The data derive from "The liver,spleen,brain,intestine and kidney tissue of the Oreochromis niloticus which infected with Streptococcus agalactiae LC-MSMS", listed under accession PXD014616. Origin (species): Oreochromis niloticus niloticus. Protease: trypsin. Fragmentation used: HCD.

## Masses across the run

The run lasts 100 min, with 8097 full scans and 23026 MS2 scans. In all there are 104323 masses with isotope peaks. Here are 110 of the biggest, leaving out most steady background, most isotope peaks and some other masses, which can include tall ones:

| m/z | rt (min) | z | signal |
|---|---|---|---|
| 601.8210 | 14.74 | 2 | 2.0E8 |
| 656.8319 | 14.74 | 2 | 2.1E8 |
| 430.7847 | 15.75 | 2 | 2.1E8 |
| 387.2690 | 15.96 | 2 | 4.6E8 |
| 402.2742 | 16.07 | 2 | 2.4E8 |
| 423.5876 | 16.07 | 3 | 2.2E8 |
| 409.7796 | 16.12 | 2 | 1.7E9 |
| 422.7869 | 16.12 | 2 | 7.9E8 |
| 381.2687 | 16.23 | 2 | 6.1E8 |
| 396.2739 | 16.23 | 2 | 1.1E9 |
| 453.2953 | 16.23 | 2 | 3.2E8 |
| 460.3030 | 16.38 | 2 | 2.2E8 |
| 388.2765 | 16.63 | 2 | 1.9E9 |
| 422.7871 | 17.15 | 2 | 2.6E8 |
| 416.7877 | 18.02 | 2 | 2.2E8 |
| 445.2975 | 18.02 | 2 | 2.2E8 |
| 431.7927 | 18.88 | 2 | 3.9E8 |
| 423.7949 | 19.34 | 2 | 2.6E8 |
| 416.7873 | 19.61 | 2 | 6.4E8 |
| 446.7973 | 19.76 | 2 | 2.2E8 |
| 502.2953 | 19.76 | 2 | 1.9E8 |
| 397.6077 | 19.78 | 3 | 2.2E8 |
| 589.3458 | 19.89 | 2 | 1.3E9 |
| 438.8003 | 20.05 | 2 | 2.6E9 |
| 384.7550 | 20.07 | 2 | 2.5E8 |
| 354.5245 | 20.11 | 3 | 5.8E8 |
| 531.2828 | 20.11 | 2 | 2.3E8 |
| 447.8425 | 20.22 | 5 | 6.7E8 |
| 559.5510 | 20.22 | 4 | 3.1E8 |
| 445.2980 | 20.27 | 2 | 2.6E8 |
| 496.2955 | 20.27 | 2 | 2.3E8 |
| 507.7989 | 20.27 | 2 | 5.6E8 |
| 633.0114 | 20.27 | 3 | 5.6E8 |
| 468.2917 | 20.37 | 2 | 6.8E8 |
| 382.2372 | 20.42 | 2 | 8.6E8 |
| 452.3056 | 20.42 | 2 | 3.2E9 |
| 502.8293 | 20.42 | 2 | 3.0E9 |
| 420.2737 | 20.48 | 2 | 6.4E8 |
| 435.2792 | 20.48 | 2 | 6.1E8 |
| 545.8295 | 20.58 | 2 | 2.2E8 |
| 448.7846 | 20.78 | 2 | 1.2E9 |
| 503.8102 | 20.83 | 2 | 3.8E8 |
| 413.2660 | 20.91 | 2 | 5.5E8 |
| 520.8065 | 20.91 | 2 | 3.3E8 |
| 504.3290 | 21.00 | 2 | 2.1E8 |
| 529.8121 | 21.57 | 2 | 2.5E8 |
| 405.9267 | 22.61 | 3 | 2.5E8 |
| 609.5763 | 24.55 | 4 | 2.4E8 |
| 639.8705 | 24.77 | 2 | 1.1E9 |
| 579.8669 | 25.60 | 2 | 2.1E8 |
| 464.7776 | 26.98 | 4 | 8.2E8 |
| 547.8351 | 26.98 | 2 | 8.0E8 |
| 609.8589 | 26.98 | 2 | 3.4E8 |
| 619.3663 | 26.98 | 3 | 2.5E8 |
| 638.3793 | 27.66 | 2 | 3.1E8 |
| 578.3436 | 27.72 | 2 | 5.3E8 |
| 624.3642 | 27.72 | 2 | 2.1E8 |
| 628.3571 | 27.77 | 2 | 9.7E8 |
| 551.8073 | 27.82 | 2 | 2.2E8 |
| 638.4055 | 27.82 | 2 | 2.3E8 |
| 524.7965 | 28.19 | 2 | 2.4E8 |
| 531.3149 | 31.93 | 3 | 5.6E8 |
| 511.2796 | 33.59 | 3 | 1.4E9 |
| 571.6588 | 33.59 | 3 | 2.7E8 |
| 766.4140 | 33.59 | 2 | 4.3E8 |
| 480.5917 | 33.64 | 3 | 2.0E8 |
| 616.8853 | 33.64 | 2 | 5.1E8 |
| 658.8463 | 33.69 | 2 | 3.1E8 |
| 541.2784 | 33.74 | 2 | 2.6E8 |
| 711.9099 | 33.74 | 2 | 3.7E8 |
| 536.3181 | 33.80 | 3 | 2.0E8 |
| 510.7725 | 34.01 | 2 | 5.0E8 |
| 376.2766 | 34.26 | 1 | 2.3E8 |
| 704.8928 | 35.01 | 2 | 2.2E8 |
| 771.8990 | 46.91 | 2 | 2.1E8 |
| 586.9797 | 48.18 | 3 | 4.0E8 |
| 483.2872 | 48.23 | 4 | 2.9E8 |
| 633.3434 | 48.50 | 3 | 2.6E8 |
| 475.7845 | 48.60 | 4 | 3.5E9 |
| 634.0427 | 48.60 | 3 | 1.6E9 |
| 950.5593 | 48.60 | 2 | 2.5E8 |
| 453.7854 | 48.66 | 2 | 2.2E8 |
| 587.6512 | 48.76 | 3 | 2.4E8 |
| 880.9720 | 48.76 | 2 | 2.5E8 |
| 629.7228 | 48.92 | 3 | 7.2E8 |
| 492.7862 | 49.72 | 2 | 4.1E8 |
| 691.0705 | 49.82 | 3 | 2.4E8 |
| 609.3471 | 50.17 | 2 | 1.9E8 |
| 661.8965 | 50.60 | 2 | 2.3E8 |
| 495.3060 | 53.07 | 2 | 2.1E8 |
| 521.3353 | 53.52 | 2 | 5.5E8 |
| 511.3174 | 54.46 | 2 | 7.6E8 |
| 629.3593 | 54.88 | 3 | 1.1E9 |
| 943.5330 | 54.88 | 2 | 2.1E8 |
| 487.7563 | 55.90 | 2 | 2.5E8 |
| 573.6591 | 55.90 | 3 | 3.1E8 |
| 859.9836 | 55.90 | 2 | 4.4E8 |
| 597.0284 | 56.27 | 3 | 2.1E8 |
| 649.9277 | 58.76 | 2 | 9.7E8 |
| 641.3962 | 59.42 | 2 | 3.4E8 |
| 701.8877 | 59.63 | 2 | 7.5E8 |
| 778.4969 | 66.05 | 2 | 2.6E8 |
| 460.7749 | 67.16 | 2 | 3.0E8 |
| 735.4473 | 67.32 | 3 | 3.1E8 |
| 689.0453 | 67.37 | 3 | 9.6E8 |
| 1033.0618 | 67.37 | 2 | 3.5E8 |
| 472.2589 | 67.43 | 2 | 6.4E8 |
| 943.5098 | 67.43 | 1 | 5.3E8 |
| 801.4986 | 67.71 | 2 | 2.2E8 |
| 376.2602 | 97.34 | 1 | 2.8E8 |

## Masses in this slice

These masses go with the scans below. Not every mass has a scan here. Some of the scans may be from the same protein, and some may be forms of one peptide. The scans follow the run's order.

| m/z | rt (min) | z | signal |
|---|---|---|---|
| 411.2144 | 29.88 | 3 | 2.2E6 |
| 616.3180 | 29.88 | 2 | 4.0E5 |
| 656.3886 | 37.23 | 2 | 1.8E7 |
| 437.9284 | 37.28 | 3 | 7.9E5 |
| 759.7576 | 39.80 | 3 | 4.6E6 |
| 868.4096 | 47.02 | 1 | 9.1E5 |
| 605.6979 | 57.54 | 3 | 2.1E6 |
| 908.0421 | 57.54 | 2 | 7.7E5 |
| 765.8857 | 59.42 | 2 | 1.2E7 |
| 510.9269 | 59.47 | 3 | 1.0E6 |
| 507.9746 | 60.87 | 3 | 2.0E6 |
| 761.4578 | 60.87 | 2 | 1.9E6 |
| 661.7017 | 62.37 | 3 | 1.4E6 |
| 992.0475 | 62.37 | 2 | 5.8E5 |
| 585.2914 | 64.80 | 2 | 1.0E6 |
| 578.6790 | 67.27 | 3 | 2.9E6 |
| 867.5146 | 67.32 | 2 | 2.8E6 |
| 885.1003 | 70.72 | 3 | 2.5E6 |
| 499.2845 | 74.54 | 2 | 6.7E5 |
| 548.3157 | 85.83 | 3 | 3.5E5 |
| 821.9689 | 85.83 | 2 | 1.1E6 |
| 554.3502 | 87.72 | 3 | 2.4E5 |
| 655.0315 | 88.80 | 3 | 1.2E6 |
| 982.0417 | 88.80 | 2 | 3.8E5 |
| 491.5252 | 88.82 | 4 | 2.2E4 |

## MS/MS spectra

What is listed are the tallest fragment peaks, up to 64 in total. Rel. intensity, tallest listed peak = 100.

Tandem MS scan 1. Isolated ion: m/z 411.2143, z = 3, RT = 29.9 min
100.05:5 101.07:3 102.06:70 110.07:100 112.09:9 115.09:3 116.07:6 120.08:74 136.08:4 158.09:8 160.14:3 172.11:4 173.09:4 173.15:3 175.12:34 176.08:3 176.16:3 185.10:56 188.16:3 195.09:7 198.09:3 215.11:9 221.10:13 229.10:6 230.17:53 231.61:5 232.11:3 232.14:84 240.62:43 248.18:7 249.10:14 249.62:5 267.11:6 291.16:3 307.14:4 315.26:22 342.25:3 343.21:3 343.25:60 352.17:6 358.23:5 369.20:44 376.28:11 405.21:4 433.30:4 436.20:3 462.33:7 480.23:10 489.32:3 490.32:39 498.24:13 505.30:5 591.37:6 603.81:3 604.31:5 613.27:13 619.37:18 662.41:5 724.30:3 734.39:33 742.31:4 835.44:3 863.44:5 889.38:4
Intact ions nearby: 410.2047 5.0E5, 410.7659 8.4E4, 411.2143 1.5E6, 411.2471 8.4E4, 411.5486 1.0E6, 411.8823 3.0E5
Proposed sequence: [+229.1629]-LFEDEHGR
Confidence: near certain
From: D-aminoacyl-tRNA deacylase (DTD1, A0A669CXC5)
Marked peaks: 102.06 E immonium, 110.07 H immonium, 112.09 R-NH3 immonium, 120.08 F immonium, 158.09 y1-NH3, 175.12 y1, 185.10 y3++, 195.09 internal HG, 215.11 y2-NH3, 230.17 cleaved tag, 232.14 y2, 240.62 y4-H2O++, 249.10 internal EH-H2O, 249.62 y4++, 267.11 internal EH, 307.14 y5++, 315.26 a1, 343.25 b1, 352.17 y3-NH3, 369.20 y3, 405.21 parent-H2O+++, 462.33 a2, 480.23 y4-H2O, 490.32 b2, 498.24 y4, 591.37 a3, 613.27 y5, 619.37 b3, 724.30 y6-H2O, 734.39 b4, 742.31 y6, 835.44 a5, 863.44 b5, 889.38 y7

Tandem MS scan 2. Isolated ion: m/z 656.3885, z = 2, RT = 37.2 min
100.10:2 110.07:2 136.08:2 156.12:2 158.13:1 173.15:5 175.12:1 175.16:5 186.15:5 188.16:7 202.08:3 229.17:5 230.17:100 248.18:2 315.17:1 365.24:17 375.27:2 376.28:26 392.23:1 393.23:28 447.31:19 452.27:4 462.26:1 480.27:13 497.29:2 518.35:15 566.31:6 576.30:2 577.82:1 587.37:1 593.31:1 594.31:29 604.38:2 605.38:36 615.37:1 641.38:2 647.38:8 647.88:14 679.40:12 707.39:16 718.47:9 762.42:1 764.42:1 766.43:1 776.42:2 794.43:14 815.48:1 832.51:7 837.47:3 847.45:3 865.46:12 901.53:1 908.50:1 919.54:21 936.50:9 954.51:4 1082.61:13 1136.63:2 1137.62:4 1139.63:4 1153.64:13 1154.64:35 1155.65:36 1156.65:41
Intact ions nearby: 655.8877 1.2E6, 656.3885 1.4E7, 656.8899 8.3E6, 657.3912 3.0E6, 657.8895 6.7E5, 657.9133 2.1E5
Proposed sequence: [+229.1629]-YSNISAAK[+229.1629]
Confidence: near certain
From: T-complex protein 1 subunit delta (CCT4, I3ITU6)
Marked peaks: 136.08 Y immonium, 202.08 internal SN, 230.17 cleaved tag, 315.17 internal SNI, 365.24 a1, 376.28 y1, 393.23 b1, 447.31 y2, 452.27 a2, 462.26 b2-H2O, 480.27 b2, 518.35 y3, 566.31 a3, 576.30 b3-H2O, 587.37 y4-H2O, 594.31 b3, 605.38 y4, 647.38 parent-H2O++, 647.88 parent-NH3++, 679.40 a4, 707.39 b4, 718.47 y5, 766.43 a5, 776.42 b5-H2O, 794.43 b5, 815.48 y6-NH3, 832.51 y6, 837.47 a6, 847.45 b6-H2O, 865.46 b6, 901.53 y7-H2O, 908.50 a7, 919.54 y7, 936.50 b7

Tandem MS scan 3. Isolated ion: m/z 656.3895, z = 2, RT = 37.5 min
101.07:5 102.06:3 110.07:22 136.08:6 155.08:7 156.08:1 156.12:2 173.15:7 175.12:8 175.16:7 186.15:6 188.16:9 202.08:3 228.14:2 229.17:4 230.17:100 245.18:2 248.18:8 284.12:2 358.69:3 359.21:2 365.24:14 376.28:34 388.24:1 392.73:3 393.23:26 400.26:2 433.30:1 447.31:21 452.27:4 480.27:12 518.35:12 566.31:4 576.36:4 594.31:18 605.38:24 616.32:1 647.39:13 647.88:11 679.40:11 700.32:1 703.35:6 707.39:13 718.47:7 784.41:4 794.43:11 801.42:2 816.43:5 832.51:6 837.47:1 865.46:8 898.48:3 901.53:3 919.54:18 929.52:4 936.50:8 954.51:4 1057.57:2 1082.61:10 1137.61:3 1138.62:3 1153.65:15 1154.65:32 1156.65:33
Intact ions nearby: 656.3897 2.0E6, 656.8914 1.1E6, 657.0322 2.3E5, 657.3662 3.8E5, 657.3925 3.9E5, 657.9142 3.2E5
Same precursor as scan 2 and at about the same time. Recurring here: scan 2's b7, y1, y2, y3, y4, y5, y6 and y7.
Proposed sequence: [+229.1629]-YSNISAAK[+229.1629]
Confidence: near certain
From: T-complex protein 1 subunit delta (CCT4, I3ITU6)
Marked peaks: 136.08 Y immonium, 202.08 internal SN, 228.14 internal NI, 230.17 cleaved tag, 365.24 a1, 376.28 y1, 393.23 b1, 447.31 y2, 452.27 a2, 480.27 b2, 518.35 y3, 566.31 a3, 594.31 b3, 605.38 y4, 647.39 parent-H2O++, 647.88 parent-NH3++, 679.40 a4, 707.39 b4, 718.47 y5, 794.43 b5, 832.51 y6, 837.47 a6, 865.46 b6, 901.53 y7-H2O, 919.54 y7, 936.50 b7

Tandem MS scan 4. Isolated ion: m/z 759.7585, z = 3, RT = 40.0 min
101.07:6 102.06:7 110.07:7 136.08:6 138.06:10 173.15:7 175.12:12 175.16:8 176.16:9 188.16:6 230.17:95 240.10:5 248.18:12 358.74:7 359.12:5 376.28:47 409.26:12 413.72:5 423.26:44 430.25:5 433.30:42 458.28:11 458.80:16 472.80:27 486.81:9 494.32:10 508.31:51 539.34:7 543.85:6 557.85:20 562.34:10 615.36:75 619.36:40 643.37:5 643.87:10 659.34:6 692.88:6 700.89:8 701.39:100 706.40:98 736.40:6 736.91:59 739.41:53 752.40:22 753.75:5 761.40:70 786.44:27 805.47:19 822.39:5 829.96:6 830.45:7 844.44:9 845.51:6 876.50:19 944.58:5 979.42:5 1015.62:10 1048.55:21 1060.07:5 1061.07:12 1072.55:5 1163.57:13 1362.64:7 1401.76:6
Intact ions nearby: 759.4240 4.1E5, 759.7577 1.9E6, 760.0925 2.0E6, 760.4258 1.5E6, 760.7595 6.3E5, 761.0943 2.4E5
Proposed sequence: [+229.1629]-K[+229.1629]EEVAVN[+0.9840]GDAVSGEGK[+229.1629]
Confidence: near certain
From: Glutamine--tRNA ligase (QARS1, A0A669EGU5)
Marked peaks: 102.06 E immonium, 230.17 cleaved tag, 358.74 b2++, 359.12 internal N[+0.9840]GDA, 376.28 y1, 423.26 b3++, 433.30 y2, 472.80 b4++, 508.31 b5++, 557.85 b6++, 562.34 y3, 615.36 b7++, 619.36 y4, 643.87 b8++, 701.39 b9++, 706.40 y5, 736.91 b10++, 753.75 parent-H2O+++, 786.44 b11++, 805.47 y6, 829.96 b12++, 845.51 b3, 876.50 y7, 944.58 b4, 1015.62 b5, 1048.55 y9, 1163.57 y10, 1401.76 b9

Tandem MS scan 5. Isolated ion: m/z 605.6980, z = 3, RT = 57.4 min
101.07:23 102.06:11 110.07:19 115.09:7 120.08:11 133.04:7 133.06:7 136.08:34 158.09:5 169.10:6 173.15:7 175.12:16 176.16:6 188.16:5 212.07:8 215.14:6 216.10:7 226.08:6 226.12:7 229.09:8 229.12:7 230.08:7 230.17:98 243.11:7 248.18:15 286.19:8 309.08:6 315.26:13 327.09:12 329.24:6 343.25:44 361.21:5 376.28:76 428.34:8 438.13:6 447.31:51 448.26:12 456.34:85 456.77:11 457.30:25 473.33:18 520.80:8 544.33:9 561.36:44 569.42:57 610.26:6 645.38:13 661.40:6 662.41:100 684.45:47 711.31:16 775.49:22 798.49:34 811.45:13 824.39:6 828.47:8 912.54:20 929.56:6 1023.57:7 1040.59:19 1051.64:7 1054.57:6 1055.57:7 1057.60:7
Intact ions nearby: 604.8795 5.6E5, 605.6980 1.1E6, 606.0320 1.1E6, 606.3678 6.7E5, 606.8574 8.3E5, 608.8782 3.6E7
Proposed sequence: [+229.1629]-LIIDNNQITNAK[+229.1629]
Confidence: near certain
From: Lumican (LUM, A0A669EQ72)
Marked peaks: 101.07 Q immonium, 215.14 internal IT, 216.10 internal TN, 229.09 internal NN, 229.12 internal ID, 230.08 internal DN, 230.17 cleaved tag, 243.11 internal NQ, 315.26 a1, 343.25 b1, 376.28 y1, 428.34 a2, 447.31 y2, 456.34 b2, 544.33 y3-NH3, 561.36 y3, 569.42 b3, 645.38 y4-NH3, 662.41 y4, 684.45 b4, 775.49 y5, 798.49 b5, 912.54 b6, 1023.57 b7-NH3, 1040.59 b7

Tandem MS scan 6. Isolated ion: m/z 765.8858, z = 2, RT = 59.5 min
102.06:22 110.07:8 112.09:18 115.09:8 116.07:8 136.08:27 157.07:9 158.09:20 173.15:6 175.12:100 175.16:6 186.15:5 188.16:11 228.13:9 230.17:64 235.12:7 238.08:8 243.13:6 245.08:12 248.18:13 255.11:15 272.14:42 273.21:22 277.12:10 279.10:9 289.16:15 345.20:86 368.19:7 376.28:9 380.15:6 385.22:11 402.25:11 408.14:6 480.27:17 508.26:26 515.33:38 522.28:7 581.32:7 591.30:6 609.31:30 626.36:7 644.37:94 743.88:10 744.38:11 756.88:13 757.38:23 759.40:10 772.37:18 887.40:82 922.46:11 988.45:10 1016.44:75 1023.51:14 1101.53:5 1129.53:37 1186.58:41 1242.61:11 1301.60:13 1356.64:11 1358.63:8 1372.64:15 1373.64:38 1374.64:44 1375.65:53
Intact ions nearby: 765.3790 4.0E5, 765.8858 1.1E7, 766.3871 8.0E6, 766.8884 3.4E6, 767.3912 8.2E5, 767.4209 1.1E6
Proposed sequence: [+229.1629]-DYTYDELLNR
Confidence: near certain
From: Eukaryotic translation initiation factor 2 subunit 2 (EIF2S2, I3J0M5)
Marked peaks: 102.06 E immonium, 112.09 R-NH3 immonium, 136.08 Y immonium, 158.09 y1-NH3, 175.12 y1, 228.13 internal LN, 230.17 cleaved tag, 243.13 internal EL, 245.08 internal DE, 272.14 y2-NH3, 279.10 internal YD, 289.16 y2, 345.20 b1, 380.15 internal TYD, 385.22 y3-NH3, 402.25 y3, 408.14 internal YDE, 480.27 a2, 508.26 b2, 515.33 y4, 581.32 a3, 591.30 b3-H2O, 609.31 b3, 626.36 y5-H2O, 644.37 y5, 744.38 a4, 756.88 parent-H2O++, 757.38 parent-NH3++, 759.40 y6, 772.37 b4, 887.40 b5, 922.46 y7, 988.45 a6, 1016.44 b6, 1023.51 y8, 1101.53 a7, 1129.53 b7, 1186.58 y9, 1242.61 b8

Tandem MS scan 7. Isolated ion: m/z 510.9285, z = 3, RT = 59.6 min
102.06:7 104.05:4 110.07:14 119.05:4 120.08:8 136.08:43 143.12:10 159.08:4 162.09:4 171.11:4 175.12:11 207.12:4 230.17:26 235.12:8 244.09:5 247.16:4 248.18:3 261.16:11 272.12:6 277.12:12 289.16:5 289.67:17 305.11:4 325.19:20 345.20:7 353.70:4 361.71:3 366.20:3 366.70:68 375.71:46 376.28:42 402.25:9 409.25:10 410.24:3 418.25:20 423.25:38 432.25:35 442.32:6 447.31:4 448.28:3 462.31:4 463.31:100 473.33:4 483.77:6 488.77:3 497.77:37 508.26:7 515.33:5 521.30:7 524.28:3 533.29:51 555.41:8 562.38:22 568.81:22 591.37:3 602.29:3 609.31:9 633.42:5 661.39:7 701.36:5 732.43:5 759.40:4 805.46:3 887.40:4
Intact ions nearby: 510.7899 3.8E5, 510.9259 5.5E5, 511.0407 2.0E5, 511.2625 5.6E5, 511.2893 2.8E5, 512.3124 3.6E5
The same neutral mass as scan 6, in a different charge state and at about the same time. Shared peaks include that scan's b2, b3, b5, y1, y2, y3, y4 and y6.
Proposed sequence: [+229.1629]-DYTYDELLNR
Confidence: very likely
From: Eukaryotic translation initiation factor 2 subunit 2 (EIF2S2, I3J0M5)
Marked peaks: 102.06 E immonium, 136.08 Y immonium, 175.12 y1, 230.17 cleaved tag, 289.16 y2, 345.20 b1, 402.25 y3, 508.26 b2, 515.33 y4, 609.31 b3, 759.40 y6, 887.40 b5

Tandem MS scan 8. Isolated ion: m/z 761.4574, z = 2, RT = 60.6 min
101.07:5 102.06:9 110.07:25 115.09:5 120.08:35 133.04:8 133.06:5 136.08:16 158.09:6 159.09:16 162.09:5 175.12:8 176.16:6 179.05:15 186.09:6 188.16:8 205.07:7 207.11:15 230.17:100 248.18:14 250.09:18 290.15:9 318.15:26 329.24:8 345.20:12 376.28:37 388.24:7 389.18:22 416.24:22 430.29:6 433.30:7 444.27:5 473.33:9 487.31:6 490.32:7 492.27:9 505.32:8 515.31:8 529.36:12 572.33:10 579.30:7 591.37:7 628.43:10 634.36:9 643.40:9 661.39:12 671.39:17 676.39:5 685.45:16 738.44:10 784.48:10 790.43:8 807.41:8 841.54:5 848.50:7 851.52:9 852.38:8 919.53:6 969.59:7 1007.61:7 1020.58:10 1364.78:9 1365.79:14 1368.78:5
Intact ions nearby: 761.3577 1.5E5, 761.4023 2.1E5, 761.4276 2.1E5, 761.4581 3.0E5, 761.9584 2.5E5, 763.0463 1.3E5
Proposed sequence: [+229.1629]-GEVGVLFTNK[+229.1629]
Confidence: near certain
From: Ribosome assembly factor mrt4 (MRTO4, I3KA58)
Marked peaks: 102.06 E immonium, 120.08 F immonium, 230.17 cleaved tag, 376.28 y1, 388.24 a2, 416.24 b2, 487.31 a3, 490.32 y2, 515.31 b3, 572.33 b4, 591.37 y3, 643.40 a5, 671.39 b5, 738.44 y4, 784.48 b6, 851.52 y5, 1007.61 y7

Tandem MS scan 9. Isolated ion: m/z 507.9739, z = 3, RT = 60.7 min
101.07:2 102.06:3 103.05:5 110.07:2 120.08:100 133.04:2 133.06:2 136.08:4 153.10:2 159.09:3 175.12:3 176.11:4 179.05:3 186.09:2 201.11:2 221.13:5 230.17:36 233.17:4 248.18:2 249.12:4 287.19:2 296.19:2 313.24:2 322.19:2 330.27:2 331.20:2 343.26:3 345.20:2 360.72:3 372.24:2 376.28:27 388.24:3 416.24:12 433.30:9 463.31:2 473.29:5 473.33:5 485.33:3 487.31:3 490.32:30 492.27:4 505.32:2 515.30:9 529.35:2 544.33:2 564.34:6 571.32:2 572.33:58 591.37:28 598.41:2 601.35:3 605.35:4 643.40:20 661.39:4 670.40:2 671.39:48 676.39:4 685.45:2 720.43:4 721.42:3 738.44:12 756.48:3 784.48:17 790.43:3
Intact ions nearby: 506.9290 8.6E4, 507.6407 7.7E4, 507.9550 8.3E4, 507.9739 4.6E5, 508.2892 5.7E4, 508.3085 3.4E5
The same neutral mass as scan 8, at another charge and at about the same time. Shared peaks include that scan's b3, b4, b5, b6, y1, y2, y3 and y4.
Proposed sequence: [+229.1629]-GEVGVLFTNK[+229.1629]
Confidence: near certain
From: Ribosome assembly factor mrt4 (MRTO4, I3KA58)
Marked peaks: 102.06 E immonium, 120.08 F immonium, 221.13 internal FT-CO, 230.17 cleaved tag, 249.12 internal FT, 287.19 b1, 296.19 y3++, 360.72 y4-H2O++, 376.28 y1, 388.24 a2, 416.24 b2, 473.29 y2-NH3, 487.31 a3, 490.32 y2, 515.30 b3, 544.33 a4, 572.33 b4, 591.37 y3, 643.40 a5, 671.39 b5, 720.43 y4-H2O, 738.44 y4, 756.48 a6, 784.48 b6

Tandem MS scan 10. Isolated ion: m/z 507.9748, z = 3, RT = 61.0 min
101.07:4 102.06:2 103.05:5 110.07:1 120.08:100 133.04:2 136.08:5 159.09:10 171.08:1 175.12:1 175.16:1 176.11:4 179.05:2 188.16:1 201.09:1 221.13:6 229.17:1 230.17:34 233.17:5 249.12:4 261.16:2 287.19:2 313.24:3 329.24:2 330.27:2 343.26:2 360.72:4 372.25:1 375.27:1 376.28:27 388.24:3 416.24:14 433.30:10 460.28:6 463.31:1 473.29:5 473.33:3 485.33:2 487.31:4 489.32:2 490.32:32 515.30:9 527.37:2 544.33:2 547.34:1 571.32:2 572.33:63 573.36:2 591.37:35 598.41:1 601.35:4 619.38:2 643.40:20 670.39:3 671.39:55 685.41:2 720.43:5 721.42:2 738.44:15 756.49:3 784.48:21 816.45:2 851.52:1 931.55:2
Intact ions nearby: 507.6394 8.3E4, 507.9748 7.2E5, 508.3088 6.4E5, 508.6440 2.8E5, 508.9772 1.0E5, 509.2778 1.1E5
The same neutral mass as scan 8, in a different charge state and at about the same time. The peaks in common include that scan's b4, b5, b6, y1, y2, y3, y4 and y5.
Proposed sequence: [+229.1629]-GEVGVLFTNK[+229.1629]
Confidence: near certain
From: Ribosome assembly factor mrt4 (MRTO4, I3KA58)
Marked peaks: 102.06 E immonium, 120.08 F immonium, 221.13 internal FT-CO, 230.17 cleaved tag, 233.17 internal LF-CO, 249.12 internal FT, 261.16 internal LF, 287.19 b1, 360.72 y4-H2O++, 376.28 y1, 388.24 a2, 416.24 b2, 473.29 y2-NH3, 487.31 a3, 490.32 y2, 515.30 b3, 544.33 a4, 572.33 b4, 591.37 y3, 643.40 a5, 671.39 b5, 720.43 y4-H2O, 738.44 y4, 756.49 a6, 784.48 b6, 851.52 y5, 931.55 b7

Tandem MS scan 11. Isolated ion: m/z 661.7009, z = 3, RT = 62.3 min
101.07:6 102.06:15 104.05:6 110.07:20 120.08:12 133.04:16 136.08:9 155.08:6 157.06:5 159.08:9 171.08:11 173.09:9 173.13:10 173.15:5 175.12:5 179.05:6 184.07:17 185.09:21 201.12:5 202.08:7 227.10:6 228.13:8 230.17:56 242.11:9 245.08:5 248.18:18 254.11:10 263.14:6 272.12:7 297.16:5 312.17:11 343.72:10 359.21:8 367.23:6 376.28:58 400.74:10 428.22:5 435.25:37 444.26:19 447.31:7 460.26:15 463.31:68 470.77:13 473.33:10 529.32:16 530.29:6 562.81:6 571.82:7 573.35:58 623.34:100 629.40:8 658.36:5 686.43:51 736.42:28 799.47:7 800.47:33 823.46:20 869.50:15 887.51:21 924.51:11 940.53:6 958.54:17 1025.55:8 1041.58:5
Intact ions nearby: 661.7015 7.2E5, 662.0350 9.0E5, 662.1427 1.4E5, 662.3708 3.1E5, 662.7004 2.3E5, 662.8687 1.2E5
Proposed sequence: [+229.1629]-ETLLNSATTSLC[+57.0215]SK[+229.1629]
Confidence: near certain
From: T-complex protein 1 subunit delta (CCT4, I3ITU6)
Marked peaks: 102.06 E immonium, 133.04 C(cam) immonium, 155.08 internal AT-H2O, 159.08 internal SA, 173.09 internal AT, 173.13 internal SL-CO, 184.07 internal NS-H2O, 201.12 internal SL, 202.08 internal NS, 228.13 internal LN, 230.17 cleaved tag, 312.17 y3++, 359.21 b1, 376.28 y1, 460.26 b2, 463.31 y2, 573.35 b3, 623.34 y3, 686.43 b4, 736.42 y4, 800.47 b5, 823.46 y5, 869.50 b6-H2O, 887.51 b6, 924.51 y6, 940.53 b7-H2O, 958.54 b7, 1025.55 y7, 1041.58 b8-H2O

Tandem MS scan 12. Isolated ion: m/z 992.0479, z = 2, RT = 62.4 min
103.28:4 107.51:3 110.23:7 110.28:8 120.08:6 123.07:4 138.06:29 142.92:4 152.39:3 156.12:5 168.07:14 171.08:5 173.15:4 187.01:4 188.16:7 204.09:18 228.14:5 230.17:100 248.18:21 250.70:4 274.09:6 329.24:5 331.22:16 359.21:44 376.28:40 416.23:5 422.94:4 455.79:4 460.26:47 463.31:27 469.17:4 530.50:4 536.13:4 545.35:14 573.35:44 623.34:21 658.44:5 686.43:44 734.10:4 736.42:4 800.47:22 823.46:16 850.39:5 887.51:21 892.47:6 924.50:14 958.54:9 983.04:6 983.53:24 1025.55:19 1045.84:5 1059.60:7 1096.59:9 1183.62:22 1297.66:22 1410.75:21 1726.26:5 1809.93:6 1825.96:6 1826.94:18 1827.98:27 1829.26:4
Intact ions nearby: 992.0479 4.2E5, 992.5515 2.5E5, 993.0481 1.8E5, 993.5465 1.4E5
The same neutral mass as scan 11, in a different charge state and at about the same time. Recurring here: that scan's b7, y1, y2, y3, y4, y5, y6 and y7.
Proposed sequence: [+229.1629]-ETLLNSATTSLC[+57.0215]SK[+229.1629]
Confidence: near certain
From: T-complex protein 1 subunit delta (CCT4, I3ITU6)
Marked peaks: 228.14 internal LN, 230.17 cleaved tag, 331.22 a1, 359.21 b1, 376.28 y1, 460.26 b2, 463.31 y2, 545.35 a3, 573.35 b3, 623.34 y3, 658.44 a4, 686.43 b4, 736.42 y4, 800.47 b5, 823.46 y5, 887.51 b6, 924.50 y6, 958.54 b7, 983.04 parent-H2O++, 983.53 parent-NH3++, 1025.55 y7, 1059.60 b8, 1096.59 y8, 1183.62 y9, 1297.66 y10, 1410.75 y11

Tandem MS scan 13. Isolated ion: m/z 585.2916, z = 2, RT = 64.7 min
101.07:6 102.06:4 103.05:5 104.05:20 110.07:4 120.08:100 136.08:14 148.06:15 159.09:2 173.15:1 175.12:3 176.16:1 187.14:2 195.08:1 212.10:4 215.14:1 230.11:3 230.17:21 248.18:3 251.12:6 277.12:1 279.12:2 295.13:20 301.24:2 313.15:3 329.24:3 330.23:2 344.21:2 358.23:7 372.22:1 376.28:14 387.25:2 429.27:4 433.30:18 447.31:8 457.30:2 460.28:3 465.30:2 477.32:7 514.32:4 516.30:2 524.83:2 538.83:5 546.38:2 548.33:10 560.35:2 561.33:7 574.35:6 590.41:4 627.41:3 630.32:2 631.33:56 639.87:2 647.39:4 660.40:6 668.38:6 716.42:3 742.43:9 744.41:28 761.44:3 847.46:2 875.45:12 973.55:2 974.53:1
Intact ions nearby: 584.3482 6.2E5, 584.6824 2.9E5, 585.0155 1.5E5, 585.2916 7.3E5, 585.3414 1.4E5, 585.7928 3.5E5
Proposed sequence: [+229.1629]-QASDIMFE
Confidence: very likely
From: Lumican (LUM, A0A669EQ72)
Marked peaks: 101.07 Q immonium, 102.06 E immonium, 104.05 M immonium, 120.08 F immonium, 148.06 y1, 230.17 cleaved tag, 251.12 internal MF-CO, 277.12 y2-H2O, 279.12 internal MF, 295.13 y2, 330.23 a1, 358.23 b1, 429.27 b2, 516.30 b3, 631.33 b4, 716.42 a5, 744.41 b5, 847.46 a6, 875.45 b6
Probable second peptide in the scan: [+229.1629]-VMTVTQTLVDGK[+229.1629] (3+), giving 376.28 y1, 433.30 y2, 460.28 b2, 548.33 y3, 561.33 b3, 647.39 y4, 660.40 b4, 761.44 b5

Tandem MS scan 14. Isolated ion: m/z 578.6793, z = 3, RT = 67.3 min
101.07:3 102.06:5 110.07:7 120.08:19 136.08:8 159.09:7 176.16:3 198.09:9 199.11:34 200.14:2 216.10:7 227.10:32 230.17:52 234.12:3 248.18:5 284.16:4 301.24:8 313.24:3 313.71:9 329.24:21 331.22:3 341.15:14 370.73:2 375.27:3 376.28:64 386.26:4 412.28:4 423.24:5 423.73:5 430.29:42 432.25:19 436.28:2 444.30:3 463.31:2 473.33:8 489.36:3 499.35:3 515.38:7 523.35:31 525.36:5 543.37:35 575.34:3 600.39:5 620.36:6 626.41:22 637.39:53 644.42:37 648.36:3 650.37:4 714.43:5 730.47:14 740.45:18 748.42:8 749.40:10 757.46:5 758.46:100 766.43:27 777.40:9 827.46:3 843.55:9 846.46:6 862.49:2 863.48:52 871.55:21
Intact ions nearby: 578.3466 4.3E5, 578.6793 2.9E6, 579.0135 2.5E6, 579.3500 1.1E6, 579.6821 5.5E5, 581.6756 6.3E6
Proposed sequence: [+229.1629]-VTITNLPENFK[+229.1629]
Confidence: near certain
From: Glutamine--tRNA ligase (QARS1, A0A669EGU5)
Marked peaks: 102.06 E immonium, 120.08 F immonium, 198.09 internal TN-H2O, 199.11 internal PE-CO, 216.10 internal TN, 227.10 internal PE, 230.17 cleaved tag, 301.24 a1, 329.24 b1, 341.15 internal PEN, 376.28 y1, 412.28 b2-H2O, 423.24 y5-H2O++, 423.73 y5-NH3++, 430.29 b2, 432.25 y5++, 515.38 a3, 523.35 y2, 525.36 b3-H2O, 543.37 b3, 620.36 y3-NH3, 626.41 b4-H2O, 637.39 y3, 644.42 b4, 730.47 a5, 740.45 b5-H2O, 748.42 y4-H2O, 749.40 y4-NH3, 758.46 b5, 766.43 y4, 843.55 a6, 846.46 y5-NH3, 863.48 y5, 871.55 b6

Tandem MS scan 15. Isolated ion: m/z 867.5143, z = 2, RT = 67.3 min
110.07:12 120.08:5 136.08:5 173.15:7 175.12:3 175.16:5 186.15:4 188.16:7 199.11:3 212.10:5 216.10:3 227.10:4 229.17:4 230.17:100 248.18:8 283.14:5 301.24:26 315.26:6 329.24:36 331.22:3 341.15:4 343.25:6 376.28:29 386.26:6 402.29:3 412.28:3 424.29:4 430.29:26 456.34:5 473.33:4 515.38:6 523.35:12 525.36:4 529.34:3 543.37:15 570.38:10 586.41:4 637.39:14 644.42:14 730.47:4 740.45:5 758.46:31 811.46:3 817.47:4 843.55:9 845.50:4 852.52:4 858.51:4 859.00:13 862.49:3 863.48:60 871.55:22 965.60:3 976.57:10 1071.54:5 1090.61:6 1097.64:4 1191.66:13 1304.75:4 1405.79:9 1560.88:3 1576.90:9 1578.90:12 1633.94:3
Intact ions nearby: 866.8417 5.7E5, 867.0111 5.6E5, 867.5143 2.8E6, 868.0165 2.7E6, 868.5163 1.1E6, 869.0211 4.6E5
Same neutral mass as scan 14, in a different charge state and at about the same time. Recurring here: that scan's b3, b4, b5, b6, y1, y2, y3 and y5.
Proposed sequence: [+229.1629]-VTITNLPENFK[+229.1629]
Confidence: near certain
From: Glutamine--tRNA ligase (QARS1, A0A669EGU5)
Marked peaks: 120.08 F immonium, 199.11 internal PE-CO, 216.10 internal TN, 227.10 internal PE, 230.17 cleaved tag, 301.24 a1, 329.24 b1, 341.15 internal PEN, 376.28 y1, 402.29 a2, 412.28 b2-H2O, 430.29 b2, 515.38 a3, 523.35 y2, 525.36 b3-H2O, 543.37 b3, 637.39 y3, 644.42 b4, 730.47 a5, 740.45 b5-H2O, 758.46 b5, 843.55 a6, 858.51 parent-H2O++, 859.00 parent-NH3++, 863.48 y5, 871.55 b6, 976.57 y6, 1090.61 y7, 1097.64 b8, 1191.66 y8, 1304.75 y9, 1405.79 y10

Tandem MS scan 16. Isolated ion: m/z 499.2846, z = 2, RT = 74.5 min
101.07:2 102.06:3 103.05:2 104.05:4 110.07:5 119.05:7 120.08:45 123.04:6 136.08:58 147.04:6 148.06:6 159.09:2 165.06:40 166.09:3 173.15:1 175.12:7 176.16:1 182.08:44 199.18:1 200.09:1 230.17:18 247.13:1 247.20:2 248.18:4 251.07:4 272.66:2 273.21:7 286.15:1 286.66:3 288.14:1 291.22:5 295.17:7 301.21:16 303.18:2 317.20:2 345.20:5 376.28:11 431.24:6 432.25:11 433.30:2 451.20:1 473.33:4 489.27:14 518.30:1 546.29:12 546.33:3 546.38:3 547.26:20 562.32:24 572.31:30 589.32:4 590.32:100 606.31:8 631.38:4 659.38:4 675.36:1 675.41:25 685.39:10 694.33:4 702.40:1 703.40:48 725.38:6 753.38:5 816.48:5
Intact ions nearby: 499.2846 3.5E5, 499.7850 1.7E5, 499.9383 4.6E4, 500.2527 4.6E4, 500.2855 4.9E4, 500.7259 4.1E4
Proposed sequence: [+229.1629]-AMGTLLY
Confidence: near certain
From: Glutamine--tRNA ligase (QARS1, A0A669EGU5)
Marked peaks: 104.05 M immonium, 136.08 Y immonium, 182.08 y1, 230.17 cleaved tag, 273.21 a1, 295.17 y2, 301.21 b1, 432.25 b2, 489.27 b3, 562.32 a4, 572.31 b4-H2O, 590.32 b4, 675.41 a5, 685.39 b5-H2O, 703.40 b5, 816.48 b6

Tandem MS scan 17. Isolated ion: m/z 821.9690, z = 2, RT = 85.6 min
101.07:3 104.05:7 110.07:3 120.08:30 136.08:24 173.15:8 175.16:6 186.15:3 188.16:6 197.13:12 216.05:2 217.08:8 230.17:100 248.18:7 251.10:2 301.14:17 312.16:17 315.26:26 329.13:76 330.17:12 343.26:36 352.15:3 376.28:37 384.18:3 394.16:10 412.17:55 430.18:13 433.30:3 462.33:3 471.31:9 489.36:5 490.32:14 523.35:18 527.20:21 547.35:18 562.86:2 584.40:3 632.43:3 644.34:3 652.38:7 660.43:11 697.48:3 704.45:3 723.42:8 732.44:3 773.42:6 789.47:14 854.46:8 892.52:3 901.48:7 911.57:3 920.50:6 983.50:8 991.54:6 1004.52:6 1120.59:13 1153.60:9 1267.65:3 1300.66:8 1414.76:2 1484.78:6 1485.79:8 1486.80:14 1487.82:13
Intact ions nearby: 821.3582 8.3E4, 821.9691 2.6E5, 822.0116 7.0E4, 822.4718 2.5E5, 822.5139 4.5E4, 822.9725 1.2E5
Proposed sequence: [+229.1629]-LFGIEMAEFK[+229.1629]
Confidence: near certain
From: Ribosome assembly factor mrt4 (MRTO4, I3KA58)
Marked peaks: 104.05 M immonium, 120.08 F immonium, 230.17 cleaved tag, 315.26 a1, 343.26 b1, 376.28 y1, 462.33 a2, 490.32 b2, 523.35 y2, 547.35 b3, 632.43 a4, 652.38 y3, 660.43 b4, 723.42 y4, 789.47 b5, 854.46 y5, 892.52 a6, 920.50 b6, 983.50 y6, 991.54 b7, 1120.59 b8, 1153.60 y8, 1267.65 b9, 1300.66 y9

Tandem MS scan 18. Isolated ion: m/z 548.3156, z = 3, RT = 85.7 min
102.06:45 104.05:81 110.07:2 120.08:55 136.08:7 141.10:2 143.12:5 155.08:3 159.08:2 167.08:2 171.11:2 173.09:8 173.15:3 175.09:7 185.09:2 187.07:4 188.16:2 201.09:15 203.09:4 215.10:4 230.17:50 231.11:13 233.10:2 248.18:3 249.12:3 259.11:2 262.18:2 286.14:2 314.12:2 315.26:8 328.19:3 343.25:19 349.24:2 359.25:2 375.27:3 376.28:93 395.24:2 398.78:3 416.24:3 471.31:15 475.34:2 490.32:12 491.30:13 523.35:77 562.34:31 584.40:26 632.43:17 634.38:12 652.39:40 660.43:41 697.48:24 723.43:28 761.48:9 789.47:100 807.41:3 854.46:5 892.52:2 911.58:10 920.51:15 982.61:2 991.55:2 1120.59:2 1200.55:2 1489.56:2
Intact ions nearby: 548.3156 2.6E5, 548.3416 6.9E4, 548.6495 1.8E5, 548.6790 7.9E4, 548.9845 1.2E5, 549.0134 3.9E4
Same neutral mass as scan 17, in a different charge state and at about the same time. The peaks in common include that scan's b6, b7, b8, y1, y2, y3, y4 and y5.
Proposed sequence: [+229.1629]-LFGIEMAEFK[+229.1629]
Confidence: near certain
From: Ribosome assembly factor mrt4 (MRTO4, I3KA58)
Marked peaks: 102.06 E immonium, 104.05 M immonium, 120.08 F immonium, 143.12 internal GI-CO, 171.11 internal GI, 173.09 internal AE-CO, 175.09 internal MA-CO, 201.09 internal AE, 203.09 internal MA, 230.17 cleaved tag, 262.18 y2++, 315.26 a1, 343.25 b1, 359.25 y1-NH3, 376.28 y1, 490.32 b2, 523.35 y2, 632.43 a4, 634.38 y3-H2O, 652.39 y3, 660.43 b4, 723.43 y4, 761.48 a5, 789.47 b5, 854.46 y5, 892.52 a6, 920.51 b6, 991.55 b7, 1120.59 b8

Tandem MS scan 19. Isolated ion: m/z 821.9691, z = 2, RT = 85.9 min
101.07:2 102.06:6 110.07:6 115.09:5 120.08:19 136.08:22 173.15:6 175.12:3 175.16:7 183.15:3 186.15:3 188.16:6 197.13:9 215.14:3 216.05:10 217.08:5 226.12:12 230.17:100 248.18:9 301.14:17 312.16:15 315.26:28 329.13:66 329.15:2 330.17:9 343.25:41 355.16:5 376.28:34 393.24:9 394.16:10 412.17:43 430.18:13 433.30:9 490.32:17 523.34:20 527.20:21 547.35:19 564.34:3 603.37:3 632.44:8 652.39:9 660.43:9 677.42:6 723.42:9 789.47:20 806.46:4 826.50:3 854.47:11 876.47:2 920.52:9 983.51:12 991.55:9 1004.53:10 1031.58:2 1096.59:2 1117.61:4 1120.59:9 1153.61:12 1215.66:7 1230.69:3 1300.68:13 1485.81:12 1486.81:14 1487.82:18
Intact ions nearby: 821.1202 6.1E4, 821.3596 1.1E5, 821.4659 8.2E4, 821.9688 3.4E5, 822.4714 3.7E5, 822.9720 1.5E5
The same precursor as scan 17 and at about the same time. The peaks in common include scan 17's y1, y2, y3, y4, y5, y6, y8 and y9.
Proposed sequence: [+229.1629]-LFGIEMAEFK[+229.1629]
Confidence: near certain
From: Ribosome assembly factor mrt4 (MRTO4, I3KA58)
Marked peaks: 102.06 E immonium, 120.08 F immonium, 230.17 cleaved tag, 315.26 a1, 343.25 b1, 376.28 y1, 490.32 b2, 523.34 y2, 547.35 b3, 632.44 a4, 652.39 y3, 660.43 b4, 723.42 y4, 789.47 b5, 854.47 y5, 920.52 b6, 983.51 y6, 991.55 b7, 1096.59 y7, 1120.59 b8, 1153.61 y8, 1300.68 y9

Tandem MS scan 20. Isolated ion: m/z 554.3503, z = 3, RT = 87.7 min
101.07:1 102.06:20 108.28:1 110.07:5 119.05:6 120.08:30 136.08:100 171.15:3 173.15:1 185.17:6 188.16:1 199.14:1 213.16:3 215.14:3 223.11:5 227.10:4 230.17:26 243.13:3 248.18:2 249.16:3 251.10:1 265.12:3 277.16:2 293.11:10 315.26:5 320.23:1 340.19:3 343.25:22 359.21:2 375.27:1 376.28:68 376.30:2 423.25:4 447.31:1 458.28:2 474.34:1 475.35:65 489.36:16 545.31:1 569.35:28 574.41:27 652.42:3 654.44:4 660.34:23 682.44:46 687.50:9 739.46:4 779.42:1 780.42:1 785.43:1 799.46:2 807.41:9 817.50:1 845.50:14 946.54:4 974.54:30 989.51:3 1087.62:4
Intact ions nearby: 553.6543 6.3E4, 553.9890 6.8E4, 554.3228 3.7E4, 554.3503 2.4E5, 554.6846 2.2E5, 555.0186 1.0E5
Proposed sequence: unassigned
Some peaks fit a peptide that may have been co-isolated: [+229.1629]-EVSDFLSYLK[+229.1629] (3+), giving 376.28 y1, 458.28 b2, 489.36 y2, 545.31 b3, 652.42 y3, 660.34 b4, 739.46 y4, 807.41 b5

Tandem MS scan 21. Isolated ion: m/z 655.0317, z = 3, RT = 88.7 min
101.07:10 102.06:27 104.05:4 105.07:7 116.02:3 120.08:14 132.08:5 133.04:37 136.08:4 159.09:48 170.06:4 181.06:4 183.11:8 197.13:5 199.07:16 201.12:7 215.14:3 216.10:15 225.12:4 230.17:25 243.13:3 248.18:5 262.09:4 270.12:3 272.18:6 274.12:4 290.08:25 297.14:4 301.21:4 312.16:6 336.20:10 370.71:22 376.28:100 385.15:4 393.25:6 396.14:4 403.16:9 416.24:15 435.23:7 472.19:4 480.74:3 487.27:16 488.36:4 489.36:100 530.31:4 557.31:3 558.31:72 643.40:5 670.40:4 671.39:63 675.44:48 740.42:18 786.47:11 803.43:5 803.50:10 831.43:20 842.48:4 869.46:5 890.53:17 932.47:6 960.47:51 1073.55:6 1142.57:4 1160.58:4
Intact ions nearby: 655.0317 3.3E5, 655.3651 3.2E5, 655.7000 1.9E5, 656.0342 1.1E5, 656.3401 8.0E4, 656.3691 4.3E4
Proposed sequence: [+229.1629]-ADAALC[+57.0215]ELSQWIK[+229.1629]
Confidence: near certain
From: Prostaglandin reductase 2 (PTGR2, A0A669B999)
Marked peaks: 101.07 Q immonium, 102.06 E immonium, 133.04 C(cam) immonium, 159.09 W immonium, 183.11 internal LS-H2O, 201.12 internal LS, 215.14 internal EL-CO, 216.10 internal SQ, 225.12 internal EL-H2O, 230.17 cleaved tag, 243.13 internal EL, 262.09 internal C[+57.0215]E-CO, 274.12 internal LC[+57.0215], 290.08 internal C[+57.0215]E, 301.21 b1, 376.28 y1, 385.15 internal LC[+57.0215]E-H2O, 403.16 internal LC[+57.0215]E, 416.24 b2, 487.27 b3, 489.36 y2, 530.31 a4, 558.31 b4, 643.40 a5, 671.39 b5, 675.44 y3, 786.47 y4-NH3, 803.43 a6, 803.50 y4, 831.43 b6, 890.53 y5, 932.47 a7, 960.47 b7, 1073.55 b8, 1142.57 b9-H2O, 1160.58 b9

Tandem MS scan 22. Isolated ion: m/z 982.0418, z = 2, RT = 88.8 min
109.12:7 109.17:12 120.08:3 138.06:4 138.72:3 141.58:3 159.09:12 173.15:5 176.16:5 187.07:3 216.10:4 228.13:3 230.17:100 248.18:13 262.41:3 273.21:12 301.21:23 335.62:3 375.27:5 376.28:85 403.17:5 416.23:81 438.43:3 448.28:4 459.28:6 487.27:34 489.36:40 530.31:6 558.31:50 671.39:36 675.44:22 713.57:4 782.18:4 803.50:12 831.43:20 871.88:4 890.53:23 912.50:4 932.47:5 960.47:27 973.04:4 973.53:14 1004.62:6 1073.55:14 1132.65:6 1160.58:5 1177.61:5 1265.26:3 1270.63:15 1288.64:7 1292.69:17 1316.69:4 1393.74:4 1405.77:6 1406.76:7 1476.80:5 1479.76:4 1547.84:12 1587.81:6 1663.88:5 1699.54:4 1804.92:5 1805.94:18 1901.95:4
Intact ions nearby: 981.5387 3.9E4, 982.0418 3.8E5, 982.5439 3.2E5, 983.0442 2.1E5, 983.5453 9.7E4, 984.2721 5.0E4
Same neutral mass as scan 21, at another charge and at about the same time. Recurring here: that scan's b7, b8, b9, y1, y2, y3, y4 and y5.
Proposed sequence: [+229.1629]-ADAALC[+57.0215]ELSQWIK[+229.1629]
Confidence: near certain
From: Prostaglandin reductase 2 (PTGR2, A0A669B999)
Marked peaks: 159.09 W immonium, 187.07 internal DA, 216.10 internal SQ, 230.17 cleaved tag, 273.21 a1, 301.21 b1, 376.28 y1, 403.17 internal LC[+57.0215]E, 416.23 b2, 459.28 a3, 487.27 b3, 489.36 y2, 530.31 a4, 558.31 b4, 671.39 b5, 675.44 y3, 803.50 y4, 831.43 b6, 890.53 y5, 932.47 a7, 960.47 b7, 973.04 parent-H2O++, 973.53 parent-NH3++, 1073.55 b8, 1132.65 y7, 1160.58 b9, 1270.63 b10-H2O, 1288.64 b10, 1292.69 y8, 1405.77 y9, 1476.80 y10, 1547.84 y11, 1587.81 b12

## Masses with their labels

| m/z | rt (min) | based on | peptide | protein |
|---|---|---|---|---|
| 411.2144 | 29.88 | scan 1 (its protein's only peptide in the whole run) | [+229.1629]-LFEDEHGR | DTD1 (rests on one peptide) |
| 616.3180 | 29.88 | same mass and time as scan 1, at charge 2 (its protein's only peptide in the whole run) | [+229.1629]-LFEDEHGR | DTD1 (rests on one peptide) |
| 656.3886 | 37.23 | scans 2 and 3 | [+229.1629]-YSNISAAK[+229.1629] | CCT4 |
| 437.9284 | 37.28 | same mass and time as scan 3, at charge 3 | [+229.1629]-YSNISAAK[+229.1629] | CCT4 |
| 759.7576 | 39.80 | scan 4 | [+229.1629]-K[+229.1629]EEVAVN[+0.9840]GDAVSGEGK[+229.1629] | QARS1 |
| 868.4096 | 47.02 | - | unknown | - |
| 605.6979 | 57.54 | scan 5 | [+229.1629]-LIIDNNQITNAK[+229.1629] | LUM |
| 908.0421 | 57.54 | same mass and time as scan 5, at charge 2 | [+229.1629]-LIIDNNQITNAK[+229.1629] | LUM |
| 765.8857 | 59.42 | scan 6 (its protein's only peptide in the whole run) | [+229.1629]-DYTYDELLNR | EIF2S2 (rests on one peptide) |
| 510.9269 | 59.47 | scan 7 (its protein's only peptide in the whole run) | [+229.1629]-DYTYDELLNR | EIF2S2 (rests on one peptide) |
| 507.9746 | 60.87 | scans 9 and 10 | [+229.1629]-GEVGVLFTNK[+229.1629] | MRTO4 |
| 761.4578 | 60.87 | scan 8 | [+229.1629]-GEVGVLFTNK[+229.1629] | MRTO4 |
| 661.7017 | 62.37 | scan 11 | [+229.1629]-ETLLNSATTSLC[+57.0215]SK[+229.1629] | CCT4 |
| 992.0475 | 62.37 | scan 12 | [+229.1629]-ETLLNSATTSLC[+57.0215]SK[+229.1629] | CCT4 |
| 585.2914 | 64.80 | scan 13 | [+229.1629]-QASDIMFE | LUM |
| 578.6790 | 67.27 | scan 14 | [+229.1629]-VTITNLPENFK[+229.1629] | QARS1 |
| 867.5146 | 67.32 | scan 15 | [+229.1629]-VTITNLPENFK[+229.1629] | QARS1 |
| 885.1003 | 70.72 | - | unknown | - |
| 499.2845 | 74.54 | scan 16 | [+229.1629]-AMGTLLY | QARS1 |
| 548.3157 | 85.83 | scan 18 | [+229.1629]-LFGIEMAEFK[+229.1629] | MRTO4 |
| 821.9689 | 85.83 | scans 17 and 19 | [+229.1629]-LFGIEMAEFK[+229.1629] | MRTO4 |
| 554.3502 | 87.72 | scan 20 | unknown | - |
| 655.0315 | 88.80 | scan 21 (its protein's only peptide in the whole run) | [+229.1629]-ADAALC[+57.0215]ELSQWIK[+229.1629] | PTGR2 (rests on one peptide) |
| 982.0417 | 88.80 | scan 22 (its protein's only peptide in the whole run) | [+229.1629]-ADAALC[+57.0215]ELSQWIK[+229.1629] | PTGR2 (rests on one peptide) |
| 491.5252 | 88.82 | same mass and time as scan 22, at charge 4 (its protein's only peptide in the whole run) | [+229.1629]-ADAALC[+57.0215]ELSQWIK[+229.1629] | PTGR2 (rests on one peptide) |

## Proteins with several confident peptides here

- Scans 2, 3, 11 and 12: 2 peptides of T-complex protein 1 subunit delta (CCT4, I3ITU6). These scans cover residues 32-39 and 158-171 of its 536 residues.
- Scans 4, 14, 15 and 16: 3 peptides of Glutamine--tRNA ligase (QARS1, A0A669EGU5). These scans cover residues 50-56, 204-219 and 578-588 of its 776 residues.
- Scans 5 and 13: 2 peptides of Lumican (LUM, A0A669EQ72). These scans cover residues 138-149 and 376-383 of its 383 residues.
- Scans 8, 9, 10, 17, 18 and 19: 2 peptides of Ribosome assembly factor mrt4 (MRTO4, I3KA58). These scans cover residues 98-107 and 192-201 of its 239 residues.